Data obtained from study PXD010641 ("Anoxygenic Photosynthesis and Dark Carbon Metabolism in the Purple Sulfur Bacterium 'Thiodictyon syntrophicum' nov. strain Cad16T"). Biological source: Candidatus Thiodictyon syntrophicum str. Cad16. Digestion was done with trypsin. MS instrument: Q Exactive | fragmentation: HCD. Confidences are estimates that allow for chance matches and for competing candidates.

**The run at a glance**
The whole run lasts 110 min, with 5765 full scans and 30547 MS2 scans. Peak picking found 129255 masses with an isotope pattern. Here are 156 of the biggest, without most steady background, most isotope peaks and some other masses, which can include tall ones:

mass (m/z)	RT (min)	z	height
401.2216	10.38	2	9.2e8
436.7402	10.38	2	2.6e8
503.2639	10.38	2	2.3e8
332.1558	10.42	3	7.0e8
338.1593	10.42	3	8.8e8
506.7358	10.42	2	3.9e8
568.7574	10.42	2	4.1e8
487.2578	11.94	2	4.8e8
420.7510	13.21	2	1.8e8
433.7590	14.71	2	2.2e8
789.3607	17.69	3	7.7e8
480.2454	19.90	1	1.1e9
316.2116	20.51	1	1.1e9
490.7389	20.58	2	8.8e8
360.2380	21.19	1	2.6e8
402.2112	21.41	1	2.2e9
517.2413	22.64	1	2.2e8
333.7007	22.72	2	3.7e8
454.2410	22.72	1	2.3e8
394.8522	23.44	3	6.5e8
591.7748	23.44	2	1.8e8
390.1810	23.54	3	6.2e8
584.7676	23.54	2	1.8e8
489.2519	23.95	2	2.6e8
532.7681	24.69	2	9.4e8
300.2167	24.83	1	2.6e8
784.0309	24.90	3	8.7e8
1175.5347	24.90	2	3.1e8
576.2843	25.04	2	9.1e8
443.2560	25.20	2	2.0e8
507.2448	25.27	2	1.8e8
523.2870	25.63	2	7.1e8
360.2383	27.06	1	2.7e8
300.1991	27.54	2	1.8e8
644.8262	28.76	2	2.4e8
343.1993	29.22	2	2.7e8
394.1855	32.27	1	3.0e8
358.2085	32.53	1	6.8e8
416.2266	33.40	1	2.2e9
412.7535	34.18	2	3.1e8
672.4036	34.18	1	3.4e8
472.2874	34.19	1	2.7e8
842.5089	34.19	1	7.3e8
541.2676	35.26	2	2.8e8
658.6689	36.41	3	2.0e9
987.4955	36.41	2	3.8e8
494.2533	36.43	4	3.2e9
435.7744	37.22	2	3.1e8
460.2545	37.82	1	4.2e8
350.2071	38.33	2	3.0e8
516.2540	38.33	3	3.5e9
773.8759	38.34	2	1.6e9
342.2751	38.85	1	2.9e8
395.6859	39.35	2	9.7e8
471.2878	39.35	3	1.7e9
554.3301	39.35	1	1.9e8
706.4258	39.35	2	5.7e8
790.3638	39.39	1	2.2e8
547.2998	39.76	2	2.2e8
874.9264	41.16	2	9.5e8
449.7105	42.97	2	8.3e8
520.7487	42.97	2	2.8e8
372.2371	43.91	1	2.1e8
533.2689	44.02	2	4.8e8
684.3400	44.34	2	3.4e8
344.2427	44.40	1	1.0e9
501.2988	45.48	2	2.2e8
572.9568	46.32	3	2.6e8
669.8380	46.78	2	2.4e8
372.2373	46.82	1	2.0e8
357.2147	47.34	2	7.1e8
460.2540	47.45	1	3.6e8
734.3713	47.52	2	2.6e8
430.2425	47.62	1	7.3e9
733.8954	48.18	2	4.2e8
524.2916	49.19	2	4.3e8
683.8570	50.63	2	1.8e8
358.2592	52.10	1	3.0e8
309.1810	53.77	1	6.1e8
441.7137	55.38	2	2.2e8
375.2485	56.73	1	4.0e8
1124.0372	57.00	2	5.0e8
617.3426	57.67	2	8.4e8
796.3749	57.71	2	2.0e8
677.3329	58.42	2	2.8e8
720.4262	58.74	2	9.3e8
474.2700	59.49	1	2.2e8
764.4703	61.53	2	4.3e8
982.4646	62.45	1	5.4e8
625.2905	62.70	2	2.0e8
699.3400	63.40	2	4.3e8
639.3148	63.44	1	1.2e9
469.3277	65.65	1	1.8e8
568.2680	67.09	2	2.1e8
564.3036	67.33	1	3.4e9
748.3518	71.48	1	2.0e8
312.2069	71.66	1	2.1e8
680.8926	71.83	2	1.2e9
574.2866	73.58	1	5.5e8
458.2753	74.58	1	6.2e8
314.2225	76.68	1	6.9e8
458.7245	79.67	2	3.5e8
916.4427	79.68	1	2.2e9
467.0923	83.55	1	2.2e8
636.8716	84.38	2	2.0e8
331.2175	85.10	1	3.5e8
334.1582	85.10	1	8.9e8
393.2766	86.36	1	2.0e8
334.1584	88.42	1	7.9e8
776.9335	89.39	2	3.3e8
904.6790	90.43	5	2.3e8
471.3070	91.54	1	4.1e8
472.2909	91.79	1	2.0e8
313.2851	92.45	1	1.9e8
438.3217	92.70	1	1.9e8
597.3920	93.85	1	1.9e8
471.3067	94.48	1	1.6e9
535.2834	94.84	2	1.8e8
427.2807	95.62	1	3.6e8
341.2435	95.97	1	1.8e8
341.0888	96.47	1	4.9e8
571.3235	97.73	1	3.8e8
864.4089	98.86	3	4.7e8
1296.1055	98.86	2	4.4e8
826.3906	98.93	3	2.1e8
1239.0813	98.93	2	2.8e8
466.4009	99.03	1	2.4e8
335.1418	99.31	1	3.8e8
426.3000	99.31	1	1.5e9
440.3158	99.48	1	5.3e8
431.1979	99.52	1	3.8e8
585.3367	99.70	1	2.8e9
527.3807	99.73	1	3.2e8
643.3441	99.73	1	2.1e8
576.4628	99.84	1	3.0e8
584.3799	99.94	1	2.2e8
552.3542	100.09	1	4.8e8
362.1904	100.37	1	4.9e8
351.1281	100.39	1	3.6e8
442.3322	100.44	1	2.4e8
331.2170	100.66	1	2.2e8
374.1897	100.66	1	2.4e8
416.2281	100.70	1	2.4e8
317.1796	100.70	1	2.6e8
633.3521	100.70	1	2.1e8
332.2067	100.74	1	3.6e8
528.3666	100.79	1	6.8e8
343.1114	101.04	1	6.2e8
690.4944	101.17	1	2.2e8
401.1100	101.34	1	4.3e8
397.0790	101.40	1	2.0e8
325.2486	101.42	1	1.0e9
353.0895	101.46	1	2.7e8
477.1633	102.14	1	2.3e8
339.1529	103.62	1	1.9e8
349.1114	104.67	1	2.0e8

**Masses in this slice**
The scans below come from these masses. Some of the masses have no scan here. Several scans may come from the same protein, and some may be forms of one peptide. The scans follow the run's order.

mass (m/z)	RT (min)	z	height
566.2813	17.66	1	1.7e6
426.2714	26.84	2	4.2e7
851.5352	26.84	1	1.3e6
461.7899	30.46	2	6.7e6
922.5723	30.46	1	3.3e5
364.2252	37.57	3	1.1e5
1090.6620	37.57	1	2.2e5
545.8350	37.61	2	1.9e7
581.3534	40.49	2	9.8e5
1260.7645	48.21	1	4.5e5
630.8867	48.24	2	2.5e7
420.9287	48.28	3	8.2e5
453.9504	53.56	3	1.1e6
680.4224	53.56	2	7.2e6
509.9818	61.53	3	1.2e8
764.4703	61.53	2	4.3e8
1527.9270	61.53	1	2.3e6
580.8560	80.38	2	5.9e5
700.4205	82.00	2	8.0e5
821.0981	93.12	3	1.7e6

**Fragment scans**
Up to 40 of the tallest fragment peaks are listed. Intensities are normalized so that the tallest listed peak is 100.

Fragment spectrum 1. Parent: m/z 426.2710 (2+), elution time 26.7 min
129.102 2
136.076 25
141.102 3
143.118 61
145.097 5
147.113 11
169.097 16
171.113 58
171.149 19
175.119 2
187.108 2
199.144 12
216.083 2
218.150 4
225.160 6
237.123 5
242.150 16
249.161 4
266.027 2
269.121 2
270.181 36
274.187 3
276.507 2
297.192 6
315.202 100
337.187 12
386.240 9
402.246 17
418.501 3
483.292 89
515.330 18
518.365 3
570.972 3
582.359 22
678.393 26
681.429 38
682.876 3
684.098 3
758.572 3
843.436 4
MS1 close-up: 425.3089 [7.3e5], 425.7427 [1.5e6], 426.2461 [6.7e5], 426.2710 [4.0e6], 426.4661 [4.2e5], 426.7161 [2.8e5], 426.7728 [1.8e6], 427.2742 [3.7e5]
Proposed peptide: AVVVPAPAK (0.99)
Protein: Antenna complex alpha/beta subunit domain-containing protein (THSYN_31120, A0A2K8UJJ5, Candidatus Thiodictyon)
Identified fragments: 129.102 = y1-H2O, 141.102 = internal-PA-CO, 143.118 = a2, 147.113 = y1, 169.097 = internal-PA, 171.113 = b2, 171.149 = internal-VV-CO, 199.144 = internal-VV, 218.150 = y2, 242.150 = y5 2+, 270.181 = b3, 297.192 = y3-H2O, 315.202 = y3, 337.187 = internal-PAPA, 386.240 = y4, 483.292 = y5, 582.359 = y6, 681.429 = y7

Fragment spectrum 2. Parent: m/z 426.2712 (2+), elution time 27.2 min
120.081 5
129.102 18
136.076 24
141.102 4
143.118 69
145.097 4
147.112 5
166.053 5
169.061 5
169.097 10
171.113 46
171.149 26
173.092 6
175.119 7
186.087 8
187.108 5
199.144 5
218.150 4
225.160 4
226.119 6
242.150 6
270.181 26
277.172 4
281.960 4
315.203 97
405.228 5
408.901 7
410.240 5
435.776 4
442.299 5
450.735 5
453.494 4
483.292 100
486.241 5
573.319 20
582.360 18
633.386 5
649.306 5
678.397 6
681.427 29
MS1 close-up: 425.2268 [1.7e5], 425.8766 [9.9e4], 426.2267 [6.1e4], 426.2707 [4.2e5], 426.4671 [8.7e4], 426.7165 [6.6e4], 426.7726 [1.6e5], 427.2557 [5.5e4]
Same precursor as scan 1. Recurring here: scan 1's b3, y1, y2, y3, y5, y5 2+, y6 and y7.
Proposed peptide: AVVVPAPAK (0.99)
Protein: Antenna complex alpha/beta subunit domain-containing protein (THSYN_31120, A0A2K8UJJ5, Candidatus Thiodictyon)
Identified fragments: 129.102 = y1-H2O, 141.102 = internal-PA-CO, 143.118 = a2, 147.112 = y1, 169.097 = internal-PA, 171.113 = b2, 171.149 = internal-VV-CO, 199.144 = internal-VV, 218.150 = y2, 242.150 = y5 2+, 270.181 = b3, 315.203 = y3, 483.292 = y5, 582.360 = y6, 681.427 = y7

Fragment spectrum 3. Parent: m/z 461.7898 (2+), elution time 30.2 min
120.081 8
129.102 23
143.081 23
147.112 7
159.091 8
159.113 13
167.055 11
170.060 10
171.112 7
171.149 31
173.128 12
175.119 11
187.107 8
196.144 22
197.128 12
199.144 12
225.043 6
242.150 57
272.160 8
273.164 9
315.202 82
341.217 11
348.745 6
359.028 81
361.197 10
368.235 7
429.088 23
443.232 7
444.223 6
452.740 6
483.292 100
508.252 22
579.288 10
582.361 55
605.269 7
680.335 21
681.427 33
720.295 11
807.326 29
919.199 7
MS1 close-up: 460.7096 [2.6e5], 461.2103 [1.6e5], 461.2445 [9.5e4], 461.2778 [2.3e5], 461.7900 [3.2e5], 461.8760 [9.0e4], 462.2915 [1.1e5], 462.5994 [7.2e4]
Relative to scan 2, this peptide measures about 71.04 Da heavier. Recurring here: scan 2's y1, y3, y5, y6 and y7. Moved by the same mass: that scan's b2 to 242.150 (b3 here), b3 to 341.217 (b4 here).
Proposed peptide: AAVVVPAPAK (0.99)
Protein: Antenna complex alpha/beta subunit domain-containing protein (THSYN_31120, A0A2K8UJJ5, Candidatus Thiodictyon)
Identified fragments: 129.102 = y1-H2O, 143.081 = b2, 147.112 = y1, 171.112 = internal-AV, 171.149 = internal-VV-CO, 197.128 = internal-VP, 199.144 = internal-VV, 242.150 = b3, 315.202 = y3, 341.217 = b4, 483.292 = y5, 582.361 = y6, 681.427 = y7

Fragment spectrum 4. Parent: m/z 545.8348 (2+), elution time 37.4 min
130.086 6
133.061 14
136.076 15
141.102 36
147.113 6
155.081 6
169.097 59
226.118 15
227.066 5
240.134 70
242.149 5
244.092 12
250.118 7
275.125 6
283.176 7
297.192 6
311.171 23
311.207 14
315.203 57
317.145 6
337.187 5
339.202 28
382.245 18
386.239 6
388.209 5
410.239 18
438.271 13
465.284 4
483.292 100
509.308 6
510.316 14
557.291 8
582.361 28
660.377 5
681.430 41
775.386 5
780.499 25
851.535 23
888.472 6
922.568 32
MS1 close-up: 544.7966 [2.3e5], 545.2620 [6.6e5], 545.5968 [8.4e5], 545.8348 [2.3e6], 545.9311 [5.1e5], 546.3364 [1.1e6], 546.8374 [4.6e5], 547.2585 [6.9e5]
Relative to scan 3, the neutral mass is about 168.09 Da heavier. Recurring here: that scan's y1, y3, y5, y6 and y7. Shifted by that mass: scan 3's b2 to 311.171 (b4 here), b3 to 410.239 (b5 here), b4 to 509.308 (b6 here).
Proposed peptide: APAAVVVPAPAK (0.99)
Protein: Antenna complex alpha/beta subunit domain-containing protein (THSYN_31120, A0A2K8UJJ5, Candidatus Thiodictyon)
Identified fragments: 130.086 = y1-NH3, 141.102 = a2, 147.113 = y1, 169.097 = b2, 240.134 = b3, 242.149 = internal-AAV, 283.176 = a4, 297.192 = y3-H2O, 311.171 = b4, 315.203 = y3, 337.187 = internal-PAPA, 339.202 = internal-PAAV, 382.245 = a5, 386.239 = y4, 410.239 = b5, 438.271 = internal-PAAVV, 483.292 = y5, 509.308 = b6, 510.316 = y11 2+, 582.361 = y6, 681.430 = y7, 780.499 = y8, 851.535 = y9, 922.568 = y10

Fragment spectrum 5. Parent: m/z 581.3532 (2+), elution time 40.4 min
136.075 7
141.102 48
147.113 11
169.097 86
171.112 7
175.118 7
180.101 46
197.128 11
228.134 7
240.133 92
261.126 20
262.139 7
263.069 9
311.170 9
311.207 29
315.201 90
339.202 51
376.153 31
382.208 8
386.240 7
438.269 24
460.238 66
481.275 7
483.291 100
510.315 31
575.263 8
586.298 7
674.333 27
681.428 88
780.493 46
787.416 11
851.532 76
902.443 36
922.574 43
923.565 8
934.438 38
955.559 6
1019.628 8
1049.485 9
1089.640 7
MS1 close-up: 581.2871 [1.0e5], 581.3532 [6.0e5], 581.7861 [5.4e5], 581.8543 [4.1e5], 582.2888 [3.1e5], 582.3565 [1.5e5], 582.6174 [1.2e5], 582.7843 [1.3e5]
Against scan 4, this peptide measures about 71.04 Da heavier. Shared peaks include that scan's y3, y4, y5, y7, y8, y9, y10 and y11 2+. Shifted by that mass: that scan's b2 to 240.133 (b3 here), b3 to 311.170 (b4 here), b4 to 382.208 (b5 here), b5 to 481.275 (b6 here).
Proposed peptide: AAPAAVVVPAPAK (0.99)
Protein: Antenna complex alpha/beta subunit domain-containing protein (THSYN_31120, A0A2K8UJJ5, Candidatus Thiodictyon)
Identified fragments: 141.102 = internal-AP-CO, 147.113 = y1, 169.097 = internal-AP, 171.112 = internal-AV, 197.128 = internal-VP, 240.133 = b3, 311.170 = b4, 315.201 = y3, 339.202 = internal-PAAV, 382.208 = b5, 386.240 = y4, 438.269 = internal-PAAVV, 481.275 = b6, 483.291 = y5, 510.315 = y11 2+, 681.428 = y7, 780.493 = y8, 851.532 = y9, 922.574 = y10, 1019.628 = y11

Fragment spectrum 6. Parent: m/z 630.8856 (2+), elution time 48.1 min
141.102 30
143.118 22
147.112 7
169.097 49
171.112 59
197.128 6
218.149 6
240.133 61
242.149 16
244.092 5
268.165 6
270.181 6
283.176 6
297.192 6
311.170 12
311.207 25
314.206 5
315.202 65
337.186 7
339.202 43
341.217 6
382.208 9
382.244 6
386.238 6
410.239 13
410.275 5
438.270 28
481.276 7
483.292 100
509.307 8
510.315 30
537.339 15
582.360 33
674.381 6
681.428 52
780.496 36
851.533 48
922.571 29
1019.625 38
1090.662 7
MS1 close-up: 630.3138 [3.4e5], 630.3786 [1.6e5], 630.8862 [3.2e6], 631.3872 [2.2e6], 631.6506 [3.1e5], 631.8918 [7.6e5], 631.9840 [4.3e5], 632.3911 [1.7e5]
Against scan 5, the neutral mass is about 99.06 Da heavier. Recurring here: scan 5's y4, y5, y7, y8, y9, y10, y11 and y11 2+. Shifted by that mass: scan 5's b3 to 339.202 (b4 here), b4 to 410.239 (b5 here), b5 to 481.276 (b6 here).
Proposed peptide: VAAPAAVVVPAPAK (0.99)
Protein: Antenna complex alpha/beta subunit domain-containing protein (THSYN_31120, A0A2K8UJJ5, Candidatus Thiodictyon)
Identified fragments: 141.102 = internal-AP-CO, 143.118 = a2, 147.112 = y1, 169.097 = internal-AP, 171.112 = b2, 197.128 = internal-VP, 218.149 = y2, 240.133 = internal-AAP, 242.149 = b3, 268.165 = internal-VPA, 270.181 = internal-AVV, 297.192 = y3-H2O, 311.170 = internal-AAPA, 311.207 = a4, 315.202 = y3, 337.186 = internal-PAPA, 339.202 = b4, 341.217 = y7 2+, 382.244 = a5, 386.238 = y4, 410.239 = b5, 438.270 = internal-PAAVV, 481.276 = b6, 483.292 = y5, 510.315 = y11 2+, 537.339 = internal-PAAVVV, 582.360 = y6, 681.428 = y7, 780.496 = y8, 851.533 = y9, 922.571 = y10, 1019.625 = y11, 1090.662 = y12

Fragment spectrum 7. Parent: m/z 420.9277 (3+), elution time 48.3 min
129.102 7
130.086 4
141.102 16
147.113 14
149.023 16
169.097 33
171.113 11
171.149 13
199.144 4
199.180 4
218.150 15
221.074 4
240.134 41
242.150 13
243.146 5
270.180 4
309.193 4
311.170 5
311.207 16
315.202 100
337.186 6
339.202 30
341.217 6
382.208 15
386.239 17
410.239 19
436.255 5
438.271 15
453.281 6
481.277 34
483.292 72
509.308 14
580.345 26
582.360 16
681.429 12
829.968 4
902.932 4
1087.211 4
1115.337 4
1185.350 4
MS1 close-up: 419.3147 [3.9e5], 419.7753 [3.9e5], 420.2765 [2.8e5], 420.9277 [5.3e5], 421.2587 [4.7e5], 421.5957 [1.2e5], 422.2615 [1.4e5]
The same neutral mass as scan 6, at another charge and at about the same time. Recurring here: scan 6's y1, y2, y3, y4, y5, y6, y7 and y7 2+.
Proposed peptide: VAAPAAVVVPAPAK (0.99)
Protein: Antenna complex alpha/beta subunit domain-containing protein (THSYN_31120, A0A2K8UJJ5, Candidatus Thiodictyon)
Identified fragments: 129.102 = y1-H2O, 130.086 = y1-NH3, 141.102 = internal-AP-CO, 147.113 = y1, 169.097 = internal-AP, 171.113 = b2, 171.149 = internal-VV-CO, 199.144 = internal-VV, 218.150 = y2, 240.134 = internal-AAP, 242.150 = b3, 270.180 = internal-AVV, 311.170 = internal-AAPA, 311.207 = a4, 315.202 = y3, 337.186 = internal-PAPA, 339.202 = b4, 341.217 = y7 2+, 386.239 = y4, 410.239 = b5, 438.271 = internal-PAAVV, 453.281 = a6, 481.277 = b6, 483.292 = y5, 580.345 = b7, 582.360 = y6, 681.429 = y7

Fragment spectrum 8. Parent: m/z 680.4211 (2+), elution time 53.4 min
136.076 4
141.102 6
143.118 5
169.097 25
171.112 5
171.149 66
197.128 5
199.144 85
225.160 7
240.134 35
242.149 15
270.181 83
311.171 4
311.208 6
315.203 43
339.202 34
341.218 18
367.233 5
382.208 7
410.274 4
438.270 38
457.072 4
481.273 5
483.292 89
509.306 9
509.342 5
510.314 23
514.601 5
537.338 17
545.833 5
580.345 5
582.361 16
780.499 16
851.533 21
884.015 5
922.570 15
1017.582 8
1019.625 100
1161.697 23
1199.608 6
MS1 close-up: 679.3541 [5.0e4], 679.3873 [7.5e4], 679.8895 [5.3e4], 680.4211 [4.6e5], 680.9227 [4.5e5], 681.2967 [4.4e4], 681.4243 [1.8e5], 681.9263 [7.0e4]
Against scan 7, this peptide measures about 99.07 Da heavier. The peaks in common include that scan's y3, y5 and y6. Moved by the same mass: scan 7's b2 to 270.181 (b3 here), b3 to 341.218 (b4 here), b4 to 438.270 (b5 here), b5 to 509.306 (b6 here), b6 to 580.345 (b7 here).
Proposed peptide: VVAAPAAVVVPAPAK (0.99)
Protein: Antenna complex alpha/beta subunit domain-containing protein (THSYN_31120, A0A2K8UJJ5, Candidatus Thiodictyon)
Identified fragments: 141.102 = internal-AP-CO, 143.118 = internal-VA-CO, 169.097 = internal-AP, 171.112 = internal-VA, 171.149 = a2, 197.128 = internal-VP, 199.144 = b2, 240.134 = internal-AAP, 242.149 = internal-VAA, 270.181 = b3, 311.171 = internal-AAPA, 315.203 = y3, 339.202 = internal-VAAP, 341.218 = b4, 367.233 = internal-VVPA, 410.274 = a5, 438.270 = b5, 483.292 = y5, 509.306 = b6, 510.314 = y11 2+, 537.338 = internal-PAAVVV, 545.833 = y12 2+, 580.345 = b7, 582.361 = y6, 780.499 = y8, 851.533 = y9, 922.570 = y10, 1019.625 = y11, 1161.697 = y13

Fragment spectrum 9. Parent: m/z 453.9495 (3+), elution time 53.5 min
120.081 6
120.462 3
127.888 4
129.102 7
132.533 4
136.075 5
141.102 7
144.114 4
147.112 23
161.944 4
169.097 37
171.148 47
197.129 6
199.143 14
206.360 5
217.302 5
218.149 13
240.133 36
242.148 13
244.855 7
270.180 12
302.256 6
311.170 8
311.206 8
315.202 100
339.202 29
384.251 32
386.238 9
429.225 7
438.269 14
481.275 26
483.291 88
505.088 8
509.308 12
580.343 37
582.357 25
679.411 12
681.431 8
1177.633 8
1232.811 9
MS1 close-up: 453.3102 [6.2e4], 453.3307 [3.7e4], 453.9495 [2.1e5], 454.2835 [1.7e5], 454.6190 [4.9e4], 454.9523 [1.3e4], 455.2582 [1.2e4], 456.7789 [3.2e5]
The same neutral mass as scan 8, in a different charge state and at about the same time. Shared peaks include scan 8's b2, b3, b5, b6, b7, y3, y5 and y6.
Proposed peptide: VVAAPAAVVVPAPAK (0.99)
Protein: Antenna complex alpha/beta subunit domain-containing protein (THSYN_31120, A0A2K8UJJ5, Candidatus Thiodictyon)
Identified fragments: 129.102 = y1-H2O, 141.102 = internal-AP-CO, 147.112 = y1, 169.097 = internal-AP, 171.148 = a2, 197.129 = internal-VP, 199.143 = b2, 218.149 = y2, 240.133 = internal-AAP, 242.148 = y5 2+, 270.180 = b3, 311.170 = internal-AAPA, 315.202 = y3, 339.202 = internal-VAAP, 386.238 = y4, 438.269 = b5, 483.291 = y5, 509.308 = b6, 580.343 = b7, 582.357 = y6, 679.411 = b8, 681.431 = y7

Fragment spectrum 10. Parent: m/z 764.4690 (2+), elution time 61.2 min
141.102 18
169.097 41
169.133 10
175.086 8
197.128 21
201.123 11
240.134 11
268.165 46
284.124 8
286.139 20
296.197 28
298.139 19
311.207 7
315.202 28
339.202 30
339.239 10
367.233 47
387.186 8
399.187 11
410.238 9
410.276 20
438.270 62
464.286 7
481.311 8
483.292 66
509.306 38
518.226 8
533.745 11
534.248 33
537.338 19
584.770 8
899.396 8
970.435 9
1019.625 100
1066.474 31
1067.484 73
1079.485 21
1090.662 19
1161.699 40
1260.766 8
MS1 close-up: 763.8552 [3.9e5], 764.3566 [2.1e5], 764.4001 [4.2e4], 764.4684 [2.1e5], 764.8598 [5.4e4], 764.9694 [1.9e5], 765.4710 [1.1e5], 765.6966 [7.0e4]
Relative to scan 8, this peptide measures about 168.10 Da heavier. Shared peaks include scan 8's y3, y5, y11 and y13. Moved by the same mass: that scan's b2 to 367.233 (b4 here), b3 to 438.270 (b5 here), b4 to 509.306 (b6 here), y10 to 1090.662 (y12 here).
Proposed peptide: APVVAAPAAVVVPAPAK (0.90)
Protein: Antenna complex alpha/beta subunit domain-containing protein (THSYN_31120, A0A2K8UJJ5, Candidatus Thiodictyon)
Identified fragments: 141.102 = a2, 169.097 = b2, 169.133 = internal-PV-CO, 197.128 = internal-PV, 201.123 = y2-NH3, 240.134 = internal-AAP, 268.165 = b3, 296.197 = internal-PVV, 315.202 = y3, 339.202 = internal-VAAP, 339.239 = a4, 367.233 = b4, 410.276 = a5, 438.270 = b5, 481.311 = a6, 483.292 = y5, 509.306 = b6, 537.338 = internal-PAAVVV, 1019.625 = y11, 1090.662 = y12, 1161.699 = y13, 1260.766 = y14

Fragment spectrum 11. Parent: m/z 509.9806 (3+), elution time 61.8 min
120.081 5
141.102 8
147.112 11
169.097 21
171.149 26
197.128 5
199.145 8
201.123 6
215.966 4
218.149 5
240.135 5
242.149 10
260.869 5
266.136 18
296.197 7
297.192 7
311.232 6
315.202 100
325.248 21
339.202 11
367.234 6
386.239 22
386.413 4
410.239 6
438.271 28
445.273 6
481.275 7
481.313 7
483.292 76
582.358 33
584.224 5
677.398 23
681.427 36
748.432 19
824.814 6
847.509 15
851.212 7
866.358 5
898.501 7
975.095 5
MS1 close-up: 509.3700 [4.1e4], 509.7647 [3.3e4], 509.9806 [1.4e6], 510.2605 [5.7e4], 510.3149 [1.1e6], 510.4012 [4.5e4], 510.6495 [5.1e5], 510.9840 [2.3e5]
Same neutral mass as scan 10, in a different charge state. The peaks in common include scan 10's b2, b4, b5, y3 and y5.
Proposed peptide: APVVAAPAAVVVPAPAK (0.99)
Protein: Antenna complex alpha/beta subunit domain-containing protein (THSYN_31120, A0A2K8UJJ5, Candidatus Thiodictyon)
Identified fragments: 141.102 = a2, 147.112 = y1, 169.097 = b2, 171.149 = internal-VV-CO, 197.128 = internal-PV, 199.145 = internal-VV, 201.123 = y2-NH3, 218.149 = y2, 240.135 = internal-AAP, 242.149 = y5 2+, 296.197 = internal-PVV, 297.192 = y3-H2O, 315.202 = y3, 339.202 = internal-VAAP, 367.234 = b4, 386.239 = y4, 438.271 = b5, 483.292 = y5, 582.358 = y6, 677.398 = b8, 681.427 = y7, 748.432 = b9, 847.509 = b10

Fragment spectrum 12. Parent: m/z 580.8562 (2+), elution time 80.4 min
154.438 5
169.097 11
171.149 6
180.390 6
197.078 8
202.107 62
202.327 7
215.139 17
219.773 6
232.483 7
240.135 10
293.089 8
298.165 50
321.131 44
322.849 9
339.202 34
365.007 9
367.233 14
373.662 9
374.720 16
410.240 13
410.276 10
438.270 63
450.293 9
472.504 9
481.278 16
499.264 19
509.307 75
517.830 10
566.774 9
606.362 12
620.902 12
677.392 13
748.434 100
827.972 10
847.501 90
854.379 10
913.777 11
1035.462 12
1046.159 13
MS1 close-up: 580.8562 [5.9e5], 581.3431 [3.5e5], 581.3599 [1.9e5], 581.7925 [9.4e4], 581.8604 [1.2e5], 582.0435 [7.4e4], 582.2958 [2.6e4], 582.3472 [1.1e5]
Relative to scan 11, the neutral mass is about 367.22 Da lighter. The peaks in common include scan 11's b2, b4, b5, b8, b9 and b10. Shifted by that mass: scan 11's y6 to 215.139 (y2 here).
Proposed peptide: APVVAAPAAVVVP (0.99)
Protein: Antenna complex alpha/beta subunit domain-containing protein (THSYN_31120, A0A2K8UJJ5, Candidatus Thiodictyon)
Identified fragments: 169.097 = b2, 215.139 = y2, 240.135 = internal-AAP, 339.202 = internal-VAAP, 367.233 = b4, 410.276 = a5, 438.270 = b5, 509.307 = b6, 606.362 = b7, 677.392 = b8, 748.434 = b9, 847.501 = b10

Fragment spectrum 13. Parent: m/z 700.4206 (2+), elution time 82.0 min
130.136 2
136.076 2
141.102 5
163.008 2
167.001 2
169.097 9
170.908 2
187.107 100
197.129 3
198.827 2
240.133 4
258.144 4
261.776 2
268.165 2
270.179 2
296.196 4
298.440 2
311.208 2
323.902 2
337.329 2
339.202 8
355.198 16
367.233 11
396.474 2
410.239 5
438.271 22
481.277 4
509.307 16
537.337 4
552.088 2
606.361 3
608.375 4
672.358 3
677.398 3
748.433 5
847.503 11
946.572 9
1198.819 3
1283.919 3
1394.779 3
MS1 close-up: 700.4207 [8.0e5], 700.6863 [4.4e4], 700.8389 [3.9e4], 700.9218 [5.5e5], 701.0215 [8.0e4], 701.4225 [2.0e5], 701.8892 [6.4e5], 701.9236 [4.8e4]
Compared with scan 11, the neutral mass is about 128.09 Da lighter. The peaks in common include scan 11's b2, b4, b5, b8, b9 and b10. Moved by the same mass: that scan's y3 to 187.107 (y2 here), y4 to 258.144 (y3 here), y5 to 355.198 (y4 here).
Proposed peptide: APVVAAPAAVVVPAPA (0.99)
Protein: Antenna complex alpha/beta subunit domain-containing protein (THSYN_31120, A0A2K8UJJ5, Candidatus Thiodictyon)
Identified fragments: 141.102 = a2, 169.097 = b2, 187.107 = y2, 197.129 = internal-PV, 240.133 = y3-H2O, 258.144 = y3, 268.165 = b3, 270.179 = internal-VVA, 296.196 = internal-PVV, 339.202 = internal-VAAP, 355.198 = y4, 367.233 = b4, 438.271 = b5, 509.307 = b6, 537.337 = internal-PAAVVV, 606.361 = b7, 677.398 = b8, 748.433 = b9, 847.503 = b10, 946.572 = b11

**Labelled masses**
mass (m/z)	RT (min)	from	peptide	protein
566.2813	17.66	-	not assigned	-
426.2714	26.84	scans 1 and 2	AVVVPAPAK	Antenna complex alpha/beta subunit domain-containing protein (A0A2K8UJJ5)
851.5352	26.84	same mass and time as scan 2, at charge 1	AVVVPAPAK	Antenna complex alpha/beta subunit domain-containing protein (A0A2K8UJJ5)
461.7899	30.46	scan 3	AAVVVPAPAK	Antenna complex alpha/beta subunit domain-containing protein (A0A2K8UJJ5)
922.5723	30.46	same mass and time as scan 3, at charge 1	AAVVVPAPAK	Antenna complex alpha/beta subunit domain-containing protein (A0A2K8UJJ5)
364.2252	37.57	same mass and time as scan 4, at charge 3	APAAVVVPAPAK	Antenna complex alpha/beta subunit domain-containing protein (A0A2K8UJJ5)
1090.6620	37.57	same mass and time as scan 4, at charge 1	APAAVVVPAPAK	Antenna complex alpha/beta subunit domain-containing protein (A0A2K8UJJ5)
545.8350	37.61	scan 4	APAAVVVPAPAK	Antenna complex alpha/beta subunit domain-containing protein (A0A2K8UJJ5)
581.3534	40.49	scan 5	AAPAAVVVPAPAK	Antenna complex alpha/beta subunit domain-containing protein (A0A2K8UJJ5)
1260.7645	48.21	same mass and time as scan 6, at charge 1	VAAPAAVVVPAPAK	Antenna complex alpha/beta subunit domain-containing protein (A0A2K8UJJ5)
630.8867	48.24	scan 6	VAAPAAVVVPAPAK	Antenna complex alpha/beta subunit domain-containing protein (A0A2K8UJJ5)
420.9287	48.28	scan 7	VAAPAAVVVPAPAK	Antenna complex alpha/beta subunit domain-containing protein (A0A2K8UJJ5)
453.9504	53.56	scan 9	VVAAPAAVVVPAPAK	Antenna complex alpha/beta subunit domain-containing protein (A0A2K8UJJ5)
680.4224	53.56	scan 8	VVAAPAAVVVPAPAK	Antenna complex alpha/beta subunit domain-containing protein (A0A2K8UJJ5)
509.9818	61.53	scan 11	APVVAAPAAVVVPAPAK	Antenna complex alpha/beta subunit domain-containing protein (A0A2K8UJJ5)
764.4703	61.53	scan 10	APVVAAPAAVVVPAPAK	Antenna complex alpha/beta subunit domain-containing protein (A0A2K8UJJ5)
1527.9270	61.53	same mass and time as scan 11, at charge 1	APVVAAPAAVVVPAPAK	Antenna complex alpha/beta subunit domain-containing protein (A0A2K8UJJ5)
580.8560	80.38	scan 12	APVVAAPAAVVVP	Antenna complex alpha/beta subunit domain-containing protein (A0A2K8UJJ5)
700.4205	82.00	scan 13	APVVAAPAAVVVPAPA	Antenna complex alpha/beta subunit domain-containing protein (A0A2K8UJJ5)
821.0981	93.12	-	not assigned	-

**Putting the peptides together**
- Scans 1, 2, 3, 4, 5, 6, 7, 8, 9, 10, 11, 12 and 13: 9 peptides of Antenna complex alpha/beta subunit domain-containing protein (THSYN_31120, A0A2K8UJJ5, Candidatus Thiodictyon). These scans cover residues 100-116 of its 116 residues.